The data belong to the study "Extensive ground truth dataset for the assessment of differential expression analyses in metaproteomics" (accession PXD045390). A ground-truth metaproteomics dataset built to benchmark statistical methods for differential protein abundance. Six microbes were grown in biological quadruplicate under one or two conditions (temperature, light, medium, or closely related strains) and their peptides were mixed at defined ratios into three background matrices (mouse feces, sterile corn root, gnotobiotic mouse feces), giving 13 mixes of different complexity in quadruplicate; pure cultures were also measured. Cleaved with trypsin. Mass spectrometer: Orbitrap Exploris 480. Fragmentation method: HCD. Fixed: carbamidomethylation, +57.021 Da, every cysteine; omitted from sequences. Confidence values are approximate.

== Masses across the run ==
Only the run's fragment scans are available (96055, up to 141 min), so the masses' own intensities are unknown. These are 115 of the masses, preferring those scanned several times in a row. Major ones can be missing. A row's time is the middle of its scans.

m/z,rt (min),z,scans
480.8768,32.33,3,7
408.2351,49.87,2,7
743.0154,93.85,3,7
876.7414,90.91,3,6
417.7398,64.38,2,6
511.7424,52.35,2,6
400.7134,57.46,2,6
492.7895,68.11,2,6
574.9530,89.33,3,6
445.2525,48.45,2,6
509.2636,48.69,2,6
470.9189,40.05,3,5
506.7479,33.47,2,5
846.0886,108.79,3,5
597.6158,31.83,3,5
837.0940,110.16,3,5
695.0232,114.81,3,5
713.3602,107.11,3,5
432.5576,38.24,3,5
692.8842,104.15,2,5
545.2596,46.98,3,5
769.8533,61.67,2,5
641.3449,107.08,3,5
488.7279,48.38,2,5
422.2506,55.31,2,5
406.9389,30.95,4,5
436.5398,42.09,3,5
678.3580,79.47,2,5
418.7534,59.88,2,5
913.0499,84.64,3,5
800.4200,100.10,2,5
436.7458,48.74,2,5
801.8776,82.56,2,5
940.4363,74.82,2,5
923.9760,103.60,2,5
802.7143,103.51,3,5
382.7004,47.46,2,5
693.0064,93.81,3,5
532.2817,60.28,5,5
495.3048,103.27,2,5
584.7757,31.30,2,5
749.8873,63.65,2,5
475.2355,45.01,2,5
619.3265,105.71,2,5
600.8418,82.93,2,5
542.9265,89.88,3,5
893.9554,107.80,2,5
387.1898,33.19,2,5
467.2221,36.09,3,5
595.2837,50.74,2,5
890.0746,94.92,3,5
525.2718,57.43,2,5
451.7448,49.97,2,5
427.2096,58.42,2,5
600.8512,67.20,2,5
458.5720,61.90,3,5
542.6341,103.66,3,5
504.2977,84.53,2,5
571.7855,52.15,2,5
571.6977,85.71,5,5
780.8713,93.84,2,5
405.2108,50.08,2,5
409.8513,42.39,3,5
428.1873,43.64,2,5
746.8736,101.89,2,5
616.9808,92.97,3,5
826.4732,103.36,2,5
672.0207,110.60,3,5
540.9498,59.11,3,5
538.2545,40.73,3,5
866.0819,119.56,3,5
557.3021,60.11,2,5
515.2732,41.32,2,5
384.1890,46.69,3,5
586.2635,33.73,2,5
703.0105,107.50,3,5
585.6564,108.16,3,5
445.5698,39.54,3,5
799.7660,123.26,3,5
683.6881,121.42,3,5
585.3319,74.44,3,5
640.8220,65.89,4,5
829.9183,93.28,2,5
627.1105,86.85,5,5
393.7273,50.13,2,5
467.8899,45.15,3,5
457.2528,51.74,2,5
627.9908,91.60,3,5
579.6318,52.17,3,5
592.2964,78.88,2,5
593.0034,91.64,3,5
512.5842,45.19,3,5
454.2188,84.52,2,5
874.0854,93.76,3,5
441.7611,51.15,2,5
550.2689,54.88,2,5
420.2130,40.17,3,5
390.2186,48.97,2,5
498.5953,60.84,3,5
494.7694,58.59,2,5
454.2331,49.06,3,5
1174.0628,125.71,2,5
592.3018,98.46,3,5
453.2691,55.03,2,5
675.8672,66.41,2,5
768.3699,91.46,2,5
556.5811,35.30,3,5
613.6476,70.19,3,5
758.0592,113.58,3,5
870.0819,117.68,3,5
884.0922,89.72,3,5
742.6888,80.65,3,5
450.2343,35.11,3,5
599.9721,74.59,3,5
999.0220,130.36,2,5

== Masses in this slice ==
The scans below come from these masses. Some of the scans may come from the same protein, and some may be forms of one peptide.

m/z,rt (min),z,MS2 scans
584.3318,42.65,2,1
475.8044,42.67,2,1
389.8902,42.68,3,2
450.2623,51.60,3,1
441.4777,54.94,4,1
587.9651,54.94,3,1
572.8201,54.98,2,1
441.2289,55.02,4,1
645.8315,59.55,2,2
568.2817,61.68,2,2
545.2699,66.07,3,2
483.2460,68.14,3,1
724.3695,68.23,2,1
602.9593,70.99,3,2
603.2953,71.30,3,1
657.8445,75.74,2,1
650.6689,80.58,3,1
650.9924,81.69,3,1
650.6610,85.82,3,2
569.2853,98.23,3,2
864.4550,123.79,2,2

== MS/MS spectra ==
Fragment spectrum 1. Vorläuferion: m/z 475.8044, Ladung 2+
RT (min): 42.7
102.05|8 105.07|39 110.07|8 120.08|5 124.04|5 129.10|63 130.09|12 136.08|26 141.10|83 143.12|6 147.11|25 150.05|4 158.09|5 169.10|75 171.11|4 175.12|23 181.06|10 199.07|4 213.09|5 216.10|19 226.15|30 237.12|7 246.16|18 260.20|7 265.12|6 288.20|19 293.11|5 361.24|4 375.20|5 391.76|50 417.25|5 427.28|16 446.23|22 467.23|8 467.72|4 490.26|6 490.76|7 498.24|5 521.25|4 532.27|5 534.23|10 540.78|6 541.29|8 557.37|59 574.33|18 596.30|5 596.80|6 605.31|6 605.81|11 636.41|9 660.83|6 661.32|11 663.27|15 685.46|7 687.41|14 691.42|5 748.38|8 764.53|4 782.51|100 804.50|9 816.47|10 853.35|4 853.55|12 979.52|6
Ions assigned: 129.10 y1-H2O, 130.09 y1-NH3, 141.10 a2, 147.11 y1, 169.10 b2, 226.15 int. PK, 246.16 b5++, 260.20 y2, 361.24 y3, 391.76 y7++, 427.28 y8++, 557.37 y5, 636.41 int. PKPVTL, 685.46 y6, 691.42 b7, 782.51 y7, 804.50 b8, 853.55 y8
Rank 1: PAPKPVTLK
How sure: 0.99

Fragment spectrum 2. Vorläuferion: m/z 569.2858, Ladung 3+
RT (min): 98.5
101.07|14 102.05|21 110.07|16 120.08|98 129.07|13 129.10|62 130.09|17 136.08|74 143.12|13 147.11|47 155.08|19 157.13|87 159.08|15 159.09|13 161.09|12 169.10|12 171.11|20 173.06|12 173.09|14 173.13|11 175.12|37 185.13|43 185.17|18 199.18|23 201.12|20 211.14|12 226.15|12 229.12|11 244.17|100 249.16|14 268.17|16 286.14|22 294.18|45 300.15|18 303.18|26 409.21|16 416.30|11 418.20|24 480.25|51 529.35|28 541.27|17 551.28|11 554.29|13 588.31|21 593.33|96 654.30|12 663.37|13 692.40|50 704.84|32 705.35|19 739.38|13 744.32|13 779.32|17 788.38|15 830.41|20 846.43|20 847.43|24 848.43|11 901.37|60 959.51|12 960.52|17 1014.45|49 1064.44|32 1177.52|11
Ions assigned: 101.07 immonium Q, 102.05 immonium E, 110.07 immonium H, 120.08 immonium F, 129.10 y1-H2O, 130.09 y1-NH3, 136.08 immonium Y, 147.11 y1, 294.18 y2, 300.15 int. LAD, 409.21 y3, 480.25 y4, 593.33 y5, 692.40 y6, 901.37 b7, 1014.45 b8
Rank 1: YQHEIDDLVLADFK
How sure: 0.99

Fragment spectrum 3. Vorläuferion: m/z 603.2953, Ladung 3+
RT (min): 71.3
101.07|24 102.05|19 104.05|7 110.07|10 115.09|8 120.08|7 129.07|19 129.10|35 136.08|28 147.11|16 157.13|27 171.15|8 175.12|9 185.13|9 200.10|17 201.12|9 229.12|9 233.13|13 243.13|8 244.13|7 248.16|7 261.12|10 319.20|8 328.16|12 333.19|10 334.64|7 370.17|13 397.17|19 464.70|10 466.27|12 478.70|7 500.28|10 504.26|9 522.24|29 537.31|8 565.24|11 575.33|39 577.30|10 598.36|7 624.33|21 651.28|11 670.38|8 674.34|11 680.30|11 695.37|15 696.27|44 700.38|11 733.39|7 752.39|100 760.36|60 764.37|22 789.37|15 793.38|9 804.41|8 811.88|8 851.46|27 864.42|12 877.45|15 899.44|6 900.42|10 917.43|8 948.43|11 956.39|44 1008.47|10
Ions assigned: 101.07 immonium Q, 104.05 immonium M, 110.07 immonium H, 120.08 immonium F, 129.10 y1-H2O, 136.08 immonium Y, 147.11 y1, 248.16 y2, 319.20 y3, 397.17 b7++, 466.27 y4, 478.70 b8++, 537.31 y5, 565.24 b5, 624.33 y6, 695.37 y7, 696.27 b6, 752.39 y8, 811.88 y15++, 851.46 y9, 956.39 b8
Rank 1: SPDHQMPYVGASAFATK selected as M+1
How sure: 0.90

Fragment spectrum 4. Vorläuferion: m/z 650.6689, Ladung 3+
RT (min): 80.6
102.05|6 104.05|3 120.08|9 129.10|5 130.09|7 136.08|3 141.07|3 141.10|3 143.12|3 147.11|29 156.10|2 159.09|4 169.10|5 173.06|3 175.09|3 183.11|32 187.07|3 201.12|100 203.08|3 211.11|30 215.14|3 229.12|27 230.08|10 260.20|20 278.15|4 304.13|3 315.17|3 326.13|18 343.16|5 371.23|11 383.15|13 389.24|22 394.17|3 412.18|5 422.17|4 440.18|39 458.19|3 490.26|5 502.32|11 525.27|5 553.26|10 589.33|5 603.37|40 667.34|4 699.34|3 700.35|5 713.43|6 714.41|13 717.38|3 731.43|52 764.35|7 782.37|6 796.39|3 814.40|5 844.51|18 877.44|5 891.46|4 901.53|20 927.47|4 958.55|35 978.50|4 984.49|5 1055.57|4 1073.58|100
Ions assigned: 102.05 immonium E, 104.05 immonium M, 129.10 y1-H2O, 130.09 y1-NH3, 147.11 y1, 187.07 b2, 278.15 y2, 927.47 y9, 984.49 y10
Rank 1: ADPANGVVEIGGVAHGVEMK
How sure: 0.90
Likely co-fragmented peptide: EVDGGLQTIEIK [z=2] - 229.12 b2, 260.20 y2, 389.24 y3, 458.19 b5, 502.32 y4, 603.37 y5, 731.43 y6, 844.51 y7, 901.53 y8, 958.55 y9, 1073.58 y10

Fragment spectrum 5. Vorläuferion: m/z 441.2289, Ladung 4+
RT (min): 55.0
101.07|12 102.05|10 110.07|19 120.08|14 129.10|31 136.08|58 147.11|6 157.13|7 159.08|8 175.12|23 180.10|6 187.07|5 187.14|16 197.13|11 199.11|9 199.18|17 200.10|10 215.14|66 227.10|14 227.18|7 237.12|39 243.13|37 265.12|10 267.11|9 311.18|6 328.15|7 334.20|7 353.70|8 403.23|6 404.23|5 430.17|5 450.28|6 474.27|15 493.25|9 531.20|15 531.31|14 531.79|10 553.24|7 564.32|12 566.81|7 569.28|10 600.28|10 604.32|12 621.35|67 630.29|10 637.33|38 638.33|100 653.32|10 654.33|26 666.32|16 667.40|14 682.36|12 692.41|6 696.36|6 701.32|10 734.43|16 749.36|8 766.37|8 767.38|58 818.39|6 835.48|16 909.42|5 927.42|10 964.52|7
Ions assigned: 102.05 immonium E, 110.07 immonium H, 120.08 immonium F, 129.10 y1-H2O, 136.08 immonium Y, 147.11 y1, 237.12 a2, 265.12 b2, 311.18 y5++, 328.15 int. PET, 430.17 int. YEH, 450.28 y3, 564.32 y4, 566.81 y10++, 604.32 y5-NH3, 621.35 y5, 630.29 b5, 701.32 b6, 734.43 y6, 835.48 y7, 909.42 b8-H2O, 927.42 b8, 964.52 y8
Rank 1: TYEHVAPETIGNFRK
How sure: 0.99

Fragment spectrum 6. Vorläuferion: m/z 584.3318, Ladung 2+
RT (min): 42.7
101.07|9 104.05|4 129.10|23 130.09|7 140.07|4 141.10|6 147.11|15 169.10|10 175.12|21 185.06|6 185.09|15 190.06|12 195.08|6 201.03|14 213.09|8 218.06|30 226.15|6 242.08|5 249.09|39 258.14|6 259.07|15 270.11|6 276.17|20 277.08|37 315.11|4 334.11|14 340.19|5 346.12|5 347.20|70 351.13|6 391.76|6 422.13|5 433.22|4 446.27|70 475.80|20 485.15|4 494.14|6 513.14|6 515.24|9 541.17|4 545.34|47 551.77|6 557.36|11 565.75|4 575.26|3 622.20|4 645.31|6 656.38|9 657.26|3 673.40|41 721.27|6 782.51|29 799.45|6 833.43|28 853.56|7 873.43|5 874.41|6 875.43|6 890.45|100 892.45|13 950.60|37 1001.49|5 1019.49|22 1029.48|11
Compared with scan 1, this peptide measures about 217.05 Da heavier. The peaks in common include that scan's y1, y5, y7 and y7++.
Ions assigned: 129.10 y1-H2O, 130.09 y1-NH3, 147.11 y1, 190.06 a2, 218.06 b2, 315.11 b3, 391.76 y7++, 475.80 y9++, 557.36 y5, 782.51 y7, 890.45 b9-H2O, 950.60 y9
Rank 1: GCPAPKPVTLK
How sure: 0.99
Likely co-fragmented peptide: M(ox)EGCQVVATR [z=2] - 175.12 y1, 276.17 y2, 277.08 b2, 334.11 b3, 347.20 y3, 446.27 y4, 494.14 b4, 545.34 y5, 622.20 b5, 673.40 y6, 721.27 b6, 833.43 y7, 1019.49 y9

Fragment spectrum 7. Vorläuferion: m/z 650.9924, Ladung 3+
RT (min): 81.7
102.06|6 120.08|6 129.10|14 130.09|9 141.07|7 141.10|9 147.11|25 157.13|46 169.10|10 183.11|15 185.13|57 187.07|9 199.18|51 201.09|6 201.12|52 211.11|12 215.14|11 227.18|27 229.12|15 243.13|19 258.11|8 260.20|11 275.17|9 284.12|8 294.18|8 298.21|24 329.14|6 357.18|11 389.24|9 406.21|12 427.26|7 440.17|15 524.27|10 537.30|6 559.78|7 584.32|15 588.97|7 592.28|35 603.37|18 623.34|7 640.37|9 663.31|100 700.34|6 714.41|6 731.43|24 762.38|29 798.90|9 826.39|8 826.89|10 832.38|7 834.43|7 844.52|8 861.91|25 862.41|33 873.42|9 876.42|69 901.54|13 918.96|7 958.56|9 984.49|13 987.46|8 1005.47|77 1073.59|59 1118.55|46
Against scan 4, this peptide measures about 0.97 Da heavier. Shared peaks include scan 4's b2, y1 and y10.
Ions assigned: 102.06 immonium E, 129.10 y1-H2O, 130.09 y1-NH3, 147.11 y1, 187.07 b2, 284.12 b3, 588.97 y18+++, 700.34 y6, 798.90 y16++, 834.43 y17++, 984.49 y10
Rank 1: ADPAN(deam)GVVEIGGVAHGVEMK
How sure: 0.70

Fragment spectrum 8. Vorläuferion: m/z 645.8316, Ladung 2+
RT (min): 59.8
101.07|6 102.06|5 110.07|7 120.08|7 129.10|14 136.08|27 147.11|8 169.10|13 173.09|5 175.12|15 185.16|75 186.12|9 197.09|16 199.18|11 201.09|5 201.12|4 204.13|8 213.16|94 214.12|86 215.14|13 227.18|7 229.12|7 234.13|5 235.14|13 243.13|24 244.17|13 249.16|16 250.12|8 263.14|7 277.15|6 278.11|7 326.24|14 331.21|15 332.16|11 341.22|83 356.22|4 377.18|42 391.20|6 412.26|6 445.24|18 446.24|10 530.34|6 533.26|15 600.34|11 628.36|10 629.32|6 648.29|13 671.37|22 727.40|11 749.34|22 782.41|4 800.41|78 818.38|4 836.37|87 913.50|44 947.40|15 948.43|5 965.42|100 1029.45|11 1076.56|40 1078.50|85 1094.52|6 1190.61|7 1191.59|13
Ions assigned: 102.06 immonium E, 175.12 y1, 185.16 a2, 199.18 int. LI-CO, 213.16 b2, 227.18 int. LI, 243.13 int. IE, 326.24 b3, 331.21 y3, 356.22 int. LIE, 533.26 y5, 648.29 y6, 749.34 y7, 836.37 y8, 947.40 y9-H2O, 965.42 y9, 1078.50 y10, 1191.59 y11
Rank 1: VLIESTDSDGVR
How sure: 0.99
Likely co-fragmented peptide: VNYIEASTAPPK [z=2] - 147.11 y1, 214.12 b2, 244.17 y2, 341.22 y3, 377.18 b3, 412.26 y4, 600.34 y6, 671.37 y7, 800.41 y8, 913.50 y9, 1076.56 y10, 1190.61 y11

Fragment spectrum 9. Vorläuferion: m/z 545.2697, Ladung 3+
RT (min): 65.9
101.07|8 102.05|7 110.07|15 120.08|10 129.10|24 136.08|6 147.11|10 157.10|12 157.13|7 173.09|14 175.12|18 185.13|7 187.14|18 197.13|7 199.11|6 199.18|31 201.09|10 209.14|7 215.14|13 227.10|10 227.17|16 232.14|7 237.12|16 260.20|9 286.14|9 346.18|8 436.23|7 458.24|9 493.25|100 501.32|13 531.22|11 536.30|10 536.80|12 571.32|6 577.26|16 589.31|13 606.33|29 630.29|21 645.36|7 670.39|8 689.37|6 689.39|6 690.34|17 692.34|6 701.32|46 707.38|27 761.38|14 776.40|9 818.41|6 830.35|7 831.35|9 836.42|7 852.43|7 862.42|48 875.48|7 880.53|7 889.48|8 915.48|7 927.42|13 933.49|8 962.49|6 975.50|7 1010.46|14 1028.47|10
Against scan 5, the neutral mass is about 128.10 Da lighter. Recurring here: that scan's b5, b6 and b8. Moved by the same mass: that scan's y4 to 436.23 (y3 here), y5 to 493.25 (y4 here), y6 to 606.33 (y5 here), y7 to 707.38 (y6 here), y8 to 836.42 (y7 here).
Ions assigned: 102.05 immonium E, 110.07 immonium H, 120.08 immonium F, 136.08 immonium Y, 175.12 y1, 187.14 int. TI-CO, 197.13 int. TI-H2O, 199.11 int. PE-CO, 215.14 int. TI, 227.10 int. PE, 237.12 a2, 436.23 y3, 458.24 y8-H2O++, 493.25 y4, 531.22 b4, 589.31 y5-NH3, 606.33 y5, 630.29 b5, 689.37 y6-H2O, 701.32 b6, 707.38 y6, 818.41 y7-H2O, 836.42 y7, 927.42 b8, 1010.46 b9-H2O, 1028.47 b9
Rank 1: TYEHVAPETIGNFR
How sure: 0.99

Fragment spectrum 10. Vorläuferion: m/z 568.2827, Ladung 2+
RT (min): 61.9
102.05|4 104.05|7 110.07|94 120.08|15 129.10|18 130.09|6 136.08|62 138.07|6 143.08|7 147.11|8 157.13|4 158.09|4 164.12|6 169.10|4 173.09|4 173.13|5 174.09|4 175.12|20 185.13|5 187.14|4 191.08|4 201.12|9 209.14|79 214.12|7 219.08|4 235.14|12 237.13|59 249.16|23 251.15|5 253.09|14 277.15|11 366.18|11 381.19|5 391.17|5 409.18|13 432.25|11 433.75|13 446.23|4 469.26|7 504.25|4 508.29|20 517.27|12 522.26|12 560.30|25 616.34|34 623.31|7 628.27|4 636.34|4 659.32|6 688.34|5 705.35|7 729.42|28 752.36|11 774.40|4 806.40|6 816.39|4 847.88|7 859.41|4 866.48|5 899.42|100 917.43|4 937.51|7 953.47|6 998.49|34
Ions assigned: 102.05 immonium E, 110.07 immonium H, 120.08 immonium F, 136.08 immonium Y, 158.09 y1-NH3, 175.12 y1, 209.14 a2, 237.13 b2, 508.29 y4, 623.31 y5, 628.27 b5, 752.36 y6, 899.42 y7, 998.49 y8
Rank 1: HVFEDLGYR
How sure: 0.99

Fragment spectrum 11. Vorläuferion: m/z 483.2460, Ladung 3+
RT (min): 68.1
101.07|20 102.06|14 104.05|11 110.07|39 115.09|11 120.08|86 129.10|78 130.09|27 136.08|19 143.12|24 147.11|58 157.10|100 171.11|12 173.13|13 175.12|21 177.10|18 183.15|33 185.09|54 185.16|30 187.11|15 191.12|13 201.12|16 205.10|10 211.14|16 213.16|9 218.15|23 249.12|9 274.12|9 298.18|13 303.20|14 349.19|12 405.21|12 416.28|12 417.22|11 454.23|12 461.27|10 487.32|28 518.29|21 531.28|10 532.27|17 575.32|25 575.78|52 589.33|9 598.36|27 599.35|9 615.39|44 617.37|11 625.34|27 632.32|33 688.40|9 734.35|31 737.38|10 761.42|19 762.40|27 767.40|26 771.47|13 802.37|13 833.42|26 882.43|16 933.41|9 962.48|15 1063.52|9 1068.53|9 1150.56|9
Ions assigned: 102.06 immonium E, 104.05 immonium M, 110.07 immonium H, 129.10 y1-H2O, 130.09 y1-NH3, 136.08 immonium Y, 147.11 y1, 157.10 a2, 183.15 int. PL-CO, 185.09 b2, 201.12 y2-NH3, 211.14 int. PL, 218.15 y2, 298.18 b3, 349.19 y3, 417.22 y7++, 532.27 y9++, 575.78 y10++, 625.34 y5, 632.32 y11++, 762.40 y6, 962.48 y8, 1063.52 y9, 1150.56 y10
Rank 1: SPLSTEAHYLMAK
How sure: 0.99
Likely co-fragmented peptide: NDKFTAGVQALGVK [z=3] - 303.20 y3, 416.28 y4, 487.32 y5, 615.39 y6, 734.35 b7, 771.47 y8

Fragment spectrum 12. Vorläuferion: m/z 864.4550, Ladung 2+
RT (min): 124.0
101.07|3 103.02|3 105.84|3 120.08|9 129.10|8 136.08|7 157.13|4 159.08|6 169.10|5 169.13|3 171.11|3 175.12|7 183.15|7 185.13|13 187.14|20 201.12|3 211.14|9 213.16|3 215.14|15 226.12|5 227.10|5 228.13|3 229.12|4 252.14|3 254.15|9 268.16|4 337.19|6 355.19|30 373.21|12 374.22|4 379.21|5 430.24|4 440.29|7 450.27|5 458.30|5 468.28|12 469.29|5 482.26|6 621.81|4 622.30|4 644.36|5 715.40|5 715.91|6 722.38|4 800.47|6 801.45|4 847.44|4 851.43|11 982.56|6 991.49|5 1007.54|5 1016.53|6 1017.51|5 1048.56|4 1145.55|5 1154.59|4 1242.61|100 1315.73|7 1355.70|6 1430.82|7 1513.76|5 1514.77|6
Ions assigned: 120.08 immonium F, 159.08 int. GT, 171.11 int. LG, 175.12 y1, 183.15 int. IP-CO, 187.14 a2, 211.14 int. IP, 215.14 b2, 227.10 int. PE, 254.15 b3-H2O, 355.19 b4-H2O, 373.21 b4, 379.21 y3, 468.28 b5-H2O, 621.81 y10++, 722.38 y6, 851.43 y7-H2O, 1016.53 y8, 1145.55 y9, 1242.61 y10, 1355.70 y11, 1513.76 y13, 1514.77 y13 isotope
Rank 1: TLGTIPEFFTIEGFR
How sure: 0.99

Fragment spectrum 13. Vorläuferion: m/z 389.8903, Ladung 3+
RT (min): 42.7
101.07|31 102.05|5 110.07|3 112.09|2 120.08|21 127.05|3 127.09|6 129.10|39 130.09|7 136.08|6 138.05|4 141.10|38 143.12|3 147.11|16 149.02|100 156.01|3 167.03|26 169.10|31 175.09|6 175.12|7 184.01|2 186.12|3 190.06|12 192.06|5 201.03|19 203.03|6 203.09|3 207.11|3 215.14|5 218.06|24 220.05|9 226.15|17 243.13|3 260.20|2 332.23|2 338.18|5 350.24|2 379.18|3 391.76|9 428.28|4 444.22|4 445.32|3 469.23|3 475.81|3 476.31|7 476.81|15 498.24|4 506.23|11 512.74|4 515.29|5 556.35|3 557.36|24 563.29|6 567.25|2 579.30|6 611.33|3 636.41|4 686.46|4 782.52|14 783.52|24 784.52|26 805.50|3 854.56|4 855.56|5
Same neutral mass as scan 6, in a different charge state and at about the same time. Shared peaks include that scan's b2, y1, y5, y7, y7++ and y9++.
Ions assigned: 129.10 y1-H2O, 130.09 y1-NH3, 147.11 y1, 190.06 a2, 218.06 b2, 260.20 y2, 391.76 y7++, 475.81 y9++, 557.36 y5, 782.52 y7
Rank 1: GCPAPKPVTLK
How sure: 0.99

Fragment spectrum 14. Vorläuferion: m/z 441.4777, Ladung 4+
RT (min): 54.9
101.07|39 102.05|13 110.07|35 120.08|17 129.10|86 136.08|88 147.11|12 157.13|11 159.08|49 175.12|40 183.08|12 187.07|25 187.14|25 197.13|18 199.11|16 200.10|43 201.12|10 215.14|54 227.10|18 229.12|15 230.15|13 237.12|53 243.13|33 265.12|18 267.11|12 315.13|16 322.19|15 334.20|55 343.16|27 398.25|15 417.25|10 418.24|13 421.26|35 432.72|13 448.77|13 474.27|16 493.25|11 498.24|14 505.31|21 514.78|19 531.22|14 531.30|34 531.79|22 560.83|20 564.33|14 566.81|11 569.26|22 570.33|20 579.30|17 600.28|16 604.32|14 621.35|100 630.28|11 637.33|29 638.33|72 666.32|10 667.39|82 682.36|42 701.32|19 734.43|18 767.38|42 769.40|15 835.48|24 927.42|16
Ions assigned: 102.05 immonium E, 110.07 immonium H, 120.08 immonium F, 129.10 y1-H2O, 136.08 immonium Y, 147.11 y1, 237.12 a2, 265.12 b2, 418.24 y7++, 531.22 b4, 564.33 y4, 566.81 y10++, 604.32 y5-NH3, 621.35 y5, 701.32 b6, 734.43 y6, 835.48 y7, 927.42 b8
Rank 1: TYEHVAPETIGNFRK selected as M+1
How sure: 0.99

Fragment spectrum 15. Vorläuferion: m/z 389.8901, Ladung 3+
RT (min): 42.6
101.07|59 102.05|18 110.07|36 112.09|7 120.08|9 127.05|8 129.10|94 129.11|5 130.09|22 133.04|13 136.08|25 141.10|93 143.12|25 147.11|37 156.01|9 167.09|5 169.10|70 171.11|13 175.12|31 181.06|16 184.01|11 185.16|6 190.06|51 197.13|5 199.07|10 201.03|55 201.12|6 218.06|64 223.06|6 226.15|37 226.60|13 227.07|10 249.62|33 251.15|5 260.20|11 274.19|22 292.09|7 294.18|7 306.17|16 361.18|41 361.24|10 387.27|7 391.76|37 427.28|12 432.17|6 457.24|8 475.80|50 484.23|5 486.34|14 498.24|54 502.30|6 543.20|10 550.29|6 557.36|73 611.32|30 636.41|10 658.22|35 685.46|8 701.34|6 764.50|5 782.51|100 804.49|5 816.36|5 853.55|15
The same neutral mass as scan 6, at another charge and at about the same time. The peaks in common include scan 6's b2, y1, y5, y7, y7++ and y9++.
Ions assigned: 129.10 y1-H2O, 130.09 y1-NH3, 133.04 immonium C(cam), 147.11 y1, 190.06 a2, 218.06 b2, 260.20 y2, 361.24 y3, 391.76 y7++, 427.28 y8++, 475.80 y9++, 557.36 y5, 636.41 int. PKPVTL, 685.46 y6, 764.50 y7-H2O, 782.51 y7, 853.55 y8
Rank 1: GCPAPKPVTLK
How sure: 0.99

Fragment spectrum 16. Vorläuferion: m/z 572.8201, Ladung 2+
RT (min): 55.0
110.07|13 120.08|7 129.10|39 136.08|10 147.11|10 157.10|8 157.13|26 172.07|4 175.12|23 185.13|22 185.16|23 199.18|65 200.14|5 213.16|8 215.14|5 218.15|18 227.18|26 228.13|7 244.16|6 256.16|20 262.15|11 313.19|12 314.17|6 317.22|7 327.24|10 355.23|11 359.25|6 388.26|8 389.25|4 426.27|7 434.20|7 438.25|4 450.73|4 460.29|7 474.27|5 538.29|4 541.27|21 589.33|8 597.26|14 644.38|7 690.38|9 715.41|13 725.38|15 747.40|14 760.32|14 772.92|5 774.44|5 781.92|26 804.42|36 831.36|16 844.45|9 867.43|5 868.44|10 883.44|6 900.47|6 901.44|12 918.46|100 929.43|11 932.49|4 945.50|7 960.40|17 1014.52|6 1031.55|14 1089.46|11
Ions assigned: 175.12 y1, 199.18 a2, 227.18 b2, 389.25 y3, 450.73 y9-H2O++, 460.29 y4, 589.33 y5, 690.38 y6, 747.40 y7, 804.42 y8, 901.44 y9-NH3, 918.46 y9, 1014.52 y10-NH3, 1031.55 y10
Rank 1: ILNGGTEAITR
How sure: 0.99
Likely co-fragmented peptide: ALEAYYGDSR [z=2] - 185.13 b2, 262.15 y2, 314.17 b3, 434.20 y4, 597.26 y5, 760.32 y6, 831.36 y7, 960.40 y8

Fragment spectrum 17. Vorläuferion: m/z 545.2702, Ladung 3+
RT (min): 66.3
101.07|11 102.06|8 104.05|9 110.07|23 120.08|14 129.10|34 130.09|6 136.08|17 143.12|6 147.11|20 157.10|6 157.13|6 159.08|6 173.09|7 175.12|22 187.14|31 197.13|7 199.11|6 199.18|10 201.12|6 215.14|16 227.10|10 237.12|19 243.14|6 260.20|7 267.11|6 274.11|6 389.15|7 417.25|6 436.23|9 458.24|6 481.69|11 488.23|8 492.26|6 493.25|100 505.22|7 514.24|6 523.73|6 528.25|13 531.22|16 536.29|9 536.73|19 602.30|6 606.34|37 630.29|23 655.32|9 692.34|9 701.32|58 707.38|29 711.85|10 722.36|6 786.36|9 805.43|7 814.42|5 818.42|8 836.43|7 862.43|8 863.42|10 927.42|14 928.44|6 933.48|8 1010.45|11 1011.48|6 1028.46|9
Same precursor as scan 9 and at about the same time. The peaks in common include scan 9's b8, b9, y1, y3, y4, y5, y6 and y7.
Ions assigned: 102.06 immonium E, 110.07 immonium H, 120.08 immonium F, 136.08 immonium Y, 175.12 y1, 187.14 int. TI-CO, 197.13 int. TI-H2O, 199.11 int. PE-CO, 215.14 int. TI, 227.10 int. PE, 237.12 a2, 267.11 int. EH, 436.23 y3, 458.24 y8-H2O++, 493.25 y4, 531.22 b4, 606.34 y5, 630.29 b5, 701.32 b6, 707.38 y6, 818.42 y7-H2O, 836.43 y7, 927.42 b8, 933.48 y8, 1010.45 b9-H2O, 1028.46 b9
Rank 1: TYEHVAPETIGNFR
How sure: 0.99

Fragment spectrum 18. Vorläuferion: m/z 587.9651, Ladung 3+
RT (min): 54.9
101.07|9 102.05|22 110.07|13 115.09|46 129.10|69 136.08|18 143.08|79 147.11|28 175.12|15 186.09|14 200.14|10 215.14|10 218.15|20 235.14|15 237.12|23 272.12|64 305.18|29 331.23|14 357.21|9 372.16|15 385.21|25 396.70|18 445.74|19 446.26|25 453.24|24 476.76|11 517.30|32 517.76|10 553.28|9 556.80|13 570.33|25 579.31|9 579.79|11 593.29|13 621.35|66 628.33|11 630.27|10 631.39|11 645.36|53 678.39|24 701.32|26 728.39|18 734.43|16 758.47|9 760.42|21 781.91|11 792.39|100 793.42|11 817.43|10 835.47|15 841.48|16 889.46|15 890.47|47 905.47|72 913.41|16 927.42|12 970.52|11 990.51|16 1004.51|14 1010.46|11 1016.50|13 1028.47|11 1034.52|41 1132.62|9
The same neutral mass as scan 5, at another charge and at about the same time. Shared peaks include that scan's b6, b8, y1, y5, y6 and y7.
Ions assigned: 102.05 immonium E, 110.07 immonium H, 129.10 y1-H2O, 136.08 immonium Y, 147.11 y1, 237.12 a2, 621.35 y5, 701.32 b6, 734.43 y6, 835.47 y7, 927.42 b8, 1010.46 b9-H2O, 1028.47 b9, 1132.62 y10
Rank 1: TYEHVAPETIGNFRK
How sure: 0.90
Likely co-fragmented peptide: AAELM(ox)QADLAK [z=2] - 143.08 b2, 218.15 y2, 272.12 b3, 331.23 y3, 385.21 b4, 446.26 y4, 517.30 y5, 645.36 y6, 792.39 y7, 905.47 y8, 1034.52 y9

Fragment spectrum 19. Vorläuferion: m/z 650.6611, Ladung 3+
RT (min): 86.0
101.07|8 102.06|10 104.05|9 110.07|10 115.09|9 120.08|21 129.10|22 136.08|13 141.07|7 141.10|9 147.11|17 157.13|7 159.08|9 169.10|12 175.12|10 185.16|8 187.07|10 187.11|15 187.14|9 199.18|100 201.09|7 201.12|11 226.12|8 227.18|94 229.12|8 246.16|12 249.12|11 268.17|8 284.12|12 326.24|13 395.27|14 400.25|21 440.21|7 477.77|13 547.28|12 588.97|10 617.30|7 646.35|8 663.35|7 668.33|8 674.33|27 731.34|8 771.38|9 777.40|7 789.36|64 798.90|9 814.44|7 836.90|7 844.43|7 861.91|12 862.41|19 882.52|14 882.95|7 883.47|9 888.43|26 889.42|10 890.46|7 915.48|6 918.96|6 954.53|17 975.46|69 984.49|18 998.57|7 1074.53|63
Ions assigned: 101.07 immonium Q, 102.06 immonium E, 104.05 immonium M, 175.12 y1, 547.28 y5, 617.30 b5, 646.35 y6, 674.33 b6, 731.34 b7, 777.40 y7, 844.43 b8, 888.43 y8-NH3, 915.48 b9
Rank 1: RISEMGGLAEQMVGESVR selected as M+1
How sure: 0.90

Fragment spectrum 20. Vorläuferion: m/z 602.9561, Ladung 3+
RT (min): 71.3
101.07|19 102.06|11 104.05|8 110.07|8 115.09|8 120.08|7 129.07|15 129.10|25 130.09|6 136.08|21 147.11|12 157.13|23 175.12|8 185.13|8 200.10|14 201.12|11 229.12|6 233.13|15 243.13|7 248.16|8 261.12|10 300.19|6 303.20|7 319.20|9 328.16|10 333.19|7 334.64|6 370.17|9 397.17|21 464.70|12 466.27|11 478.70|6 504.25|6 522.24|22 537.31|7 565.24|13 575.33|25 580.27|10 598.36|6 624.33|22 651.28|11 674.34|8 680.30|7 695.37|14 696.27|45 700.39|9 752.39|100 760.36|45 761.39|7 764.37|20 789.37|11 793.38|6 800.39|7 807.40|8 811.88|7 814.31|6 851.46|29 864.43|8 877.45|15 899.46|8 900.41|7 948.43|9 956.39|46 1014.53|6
Ions assigned: 101.07 immonium Q, 104.05 immonium M, 110.07 immonium H, 120.08 immonium F, 129.10 y1-H2O, 130.09 y1-NH3, 136.08 immonium Y, 147.11 y1, 233.13 int. PY-CO, 248.16 y2, 261.12 int. PY, 319.20 y3, 397.17 b7++, 466.27 y4, 478.70 b8++, 537.31 y5, 565.24 b5, 624.33 y6, 695.37 y7, 696.27 b6, 752.39 y8, 811.88 y15++, 851.46 y9, 956.39 b8, 1014.53 y10
Rank 1: SPDHQMPYVGASAFATK
How sure: 0.99
Likely co-fragmented peptide: AGAQLLEPMM(ox)K [z=2] - 129.07 b2, 200.10 b3, 328.16 b4, 522.24 y4, 651.28 y5, 764.37 y6, 877.45 y7

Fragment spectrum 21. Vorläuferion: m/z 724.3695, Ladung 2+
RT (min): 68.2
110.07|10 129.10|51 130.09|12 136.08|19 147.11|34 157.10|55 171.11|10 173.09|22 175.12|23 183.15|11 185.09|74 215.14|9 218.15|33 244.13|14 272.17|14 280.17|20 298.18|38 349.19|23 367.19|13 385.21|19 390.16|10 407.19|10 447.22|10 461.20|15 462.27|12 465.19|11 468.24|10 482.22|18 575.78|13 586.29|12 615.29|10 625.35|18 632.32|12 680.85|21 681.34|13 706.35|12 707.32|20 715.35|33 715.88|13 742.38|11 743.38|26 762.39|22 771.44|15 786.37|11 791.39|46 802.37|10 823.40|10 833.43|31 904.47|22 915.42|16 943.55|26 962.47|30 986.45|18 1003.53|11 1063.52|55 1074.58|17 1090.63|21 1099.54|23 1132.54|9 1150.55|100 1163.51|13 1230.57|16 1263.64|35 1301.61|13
The same neutral mass as scan 11, at another charge and at about the same time. The peaks in common include scan 11's y2, y3, y6, y8, y9, y10, y10++ and y11++.
Ions assigned: 110.07 immonium H, 129.10 y1-H2O, 130.09 y1-NH3, 136.08 immonium Y, 147.11 y1, 157.10 a2, 185.09 b2, 218.15 y2, 280.17 b3-H2O, 298.18 b3, 349.19 y3, 367.19 b4-H2O, 385.21 b4, 462.27 y4, 468.24 b5-H2O, 575.78 y10++, 615.29 b6, 632.32 y11++, 680.85 y12++, 715.35 precursor-H2O++, 762.39 y6, 823.40 b8, 833.43 y7, 962.47 y8, 986.45 b9, 1063.52 y9, 1099.54 b10, 1132.54 y10-H2O, 1150.55 y10, 1230.57 b11, 1263.64 y11, 1301.61 b12
Rank 1: SPLSTEAHYLMAK
How sure: 0.99

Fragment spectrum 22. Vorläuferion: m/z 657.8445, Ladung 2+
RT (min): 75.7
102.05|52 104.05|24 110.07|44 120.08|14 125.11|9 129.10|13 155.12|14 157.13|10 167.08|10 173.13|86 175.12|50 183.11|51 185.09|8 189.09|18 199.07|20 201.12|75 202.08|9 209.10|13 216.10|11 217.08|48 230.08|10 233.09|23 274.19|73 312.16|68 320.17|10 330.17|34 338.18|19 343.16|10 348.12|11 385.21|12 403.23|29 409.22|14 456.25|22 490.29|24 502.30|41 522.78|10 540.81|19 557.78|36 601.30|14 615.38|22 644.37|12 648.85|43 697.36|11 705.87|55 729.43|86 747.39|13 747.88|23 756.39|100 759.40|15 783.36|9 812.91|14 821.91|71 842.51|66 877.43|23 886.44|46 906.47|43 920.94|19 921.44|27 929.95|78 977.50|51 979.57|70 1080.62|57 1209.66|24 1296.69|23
Ions assigned: 102.05 immonium E, 110.07 immonium H, 120.08 immonium F, 173.13 a2, 175.12 y1, 183.11 b2-H2O, 201.12 b2, 320.17 b3-H2O, 338.18 b3, 409.22 b4, 557.78 y9++, 601.30 y10++, 644.37 y5, 759.40 y6, 906.47 y7, 977.50 y8
Rank 1: LSHAFDELLNR
How sure: 0.99
Likely co-fragmented peptide: LSEMTNSETHLNIVEVR [z=3] - 274.19 y2, 330.17 b3, 403.23 y3, 502.30 y4, 615.38 y5, 729.43 y6, 842.51 y7, 979.57 y8, 1080.62 y9, 1209.66 y10, 1296.69 y11

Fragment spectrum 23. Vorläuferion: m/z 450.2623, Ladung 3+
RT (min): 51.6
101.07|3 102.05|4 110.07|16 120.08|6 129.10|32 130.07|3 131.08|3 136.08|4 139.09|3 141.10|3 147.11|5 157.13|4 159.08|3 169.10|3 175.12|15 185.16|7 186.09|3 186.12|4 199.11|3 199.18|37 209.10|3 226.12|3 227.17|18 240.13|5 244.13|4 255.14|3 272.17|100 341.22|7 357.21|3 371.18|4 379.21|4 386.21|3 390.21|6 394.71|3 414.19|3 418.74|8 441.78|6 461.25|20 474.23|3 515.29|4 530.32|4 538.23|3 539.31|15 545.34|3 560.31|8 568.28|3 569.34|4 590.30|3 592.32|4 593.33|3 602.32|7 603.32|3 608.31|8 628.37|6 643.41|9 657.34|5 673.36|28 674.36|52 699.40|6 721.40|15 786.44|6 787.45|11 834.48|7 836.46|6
Ions assigned: 101.07 a2, 110.07 immonium H, 175.12 y1, 255.14 y2-NH3, 272.17 y2, 357.21 int. LKD, 379.21 b4, 515.29 y4, 539.31 b11++, 590.30 b7-H2O, 608.31 b7, 628.37 y5, 721.40 b8, 834.48 b9
Rank 1: AGIHASALLKDPR
How sure: 0.50
Alternative assignments: AGIHASALIKDPR 0.50

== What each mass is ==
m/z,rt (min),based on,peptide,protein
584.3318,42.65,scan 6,GCPAPKPVTLK,N-acetyltransferase domain-containing protein (Q1MBN4)
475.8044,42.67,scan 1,PAPKPVTLK,N-acetyltransferase domain-containing protein (Q1MBN4)
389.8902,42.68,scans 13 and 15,GCPAPKPVTLK,N-acetyltransferase domain-containing protein (Q1MBN4)
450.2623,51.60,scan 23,AGIHASALLKDPR (I or L uncertain),leuA2
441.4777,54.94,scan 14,TYEHVAPETIGNFRK selected as M+1,leuA2
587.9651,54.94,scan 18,TYEHVAPETIGNFRK,leuA2
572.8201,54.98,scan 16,ILNGGTEAITR,leuA2
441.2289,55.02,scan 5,TYEHVAPETIGNFRK,leuA2
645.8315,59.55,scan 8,VLIESTDSDGVR,leuA2
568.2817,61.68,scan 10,HVFEDLGYR,N-acetyltransferase domain-containing protein (Q1MBN4)
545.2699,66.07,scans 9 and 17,TYEHVAPETIGNFR,leuA2
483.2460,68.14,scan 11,SPLSTEAHYLMAK,N-acetyltransferase domain-containing protein (Q1MBN4)
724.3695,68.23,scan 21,SPLSTEAHYLMAK,N-acetyltransferase domain-containing protein (Q1MBN4)
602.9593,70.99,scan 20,SPDHQMPYVGASAFATK,leuA2
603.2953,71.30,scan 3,SPDHQMPYVGASAFATK selected as M+1,leuA2
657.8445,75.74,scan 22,LSHAFDELLNR,leuA2
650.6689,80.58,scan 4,ADPANGVVEIGGVAHGVEMK,N-acetyltransferase domain-containing protein (Q1MBN4)
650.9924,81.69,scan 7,ADPAN(deam)GVVEIGGVAHGVEMK (uncertain),"N-acetyltransferase domain-containing protein (Q1MBN4), if the peptide is right"
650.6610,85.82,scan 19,RISEMGGLAEQMVGESVR selected as M+1,phoU
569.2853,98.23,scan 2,YQHEIDDLVLADFK,leuA2
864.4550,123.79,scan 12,TLGTIPEFFTIEGFR,leuA2

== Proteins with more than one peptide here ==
- Scans 1, 4, 6, 10, 11, 13, 15 and 21: 5 peptides of N-acetyltransferase domain-containing protein (RL4160, Q1MBN4, Rhizobium johnstonii). These scans cover residues 9-19, 99-118 and 120-141 of its 231 residues. Scan 7 may belong here too.
- Scans 2, 3, 5, 8, 9, 12, 14, 16, 17, 18, 20, 22 and 23: 9 peptides of Citramalate synthase (leuA2, Q1MJ27, Rhizobium johnstonii). These scans cover residues 276-331, 392-406, 460-473 and 476-498 of its 537 residues.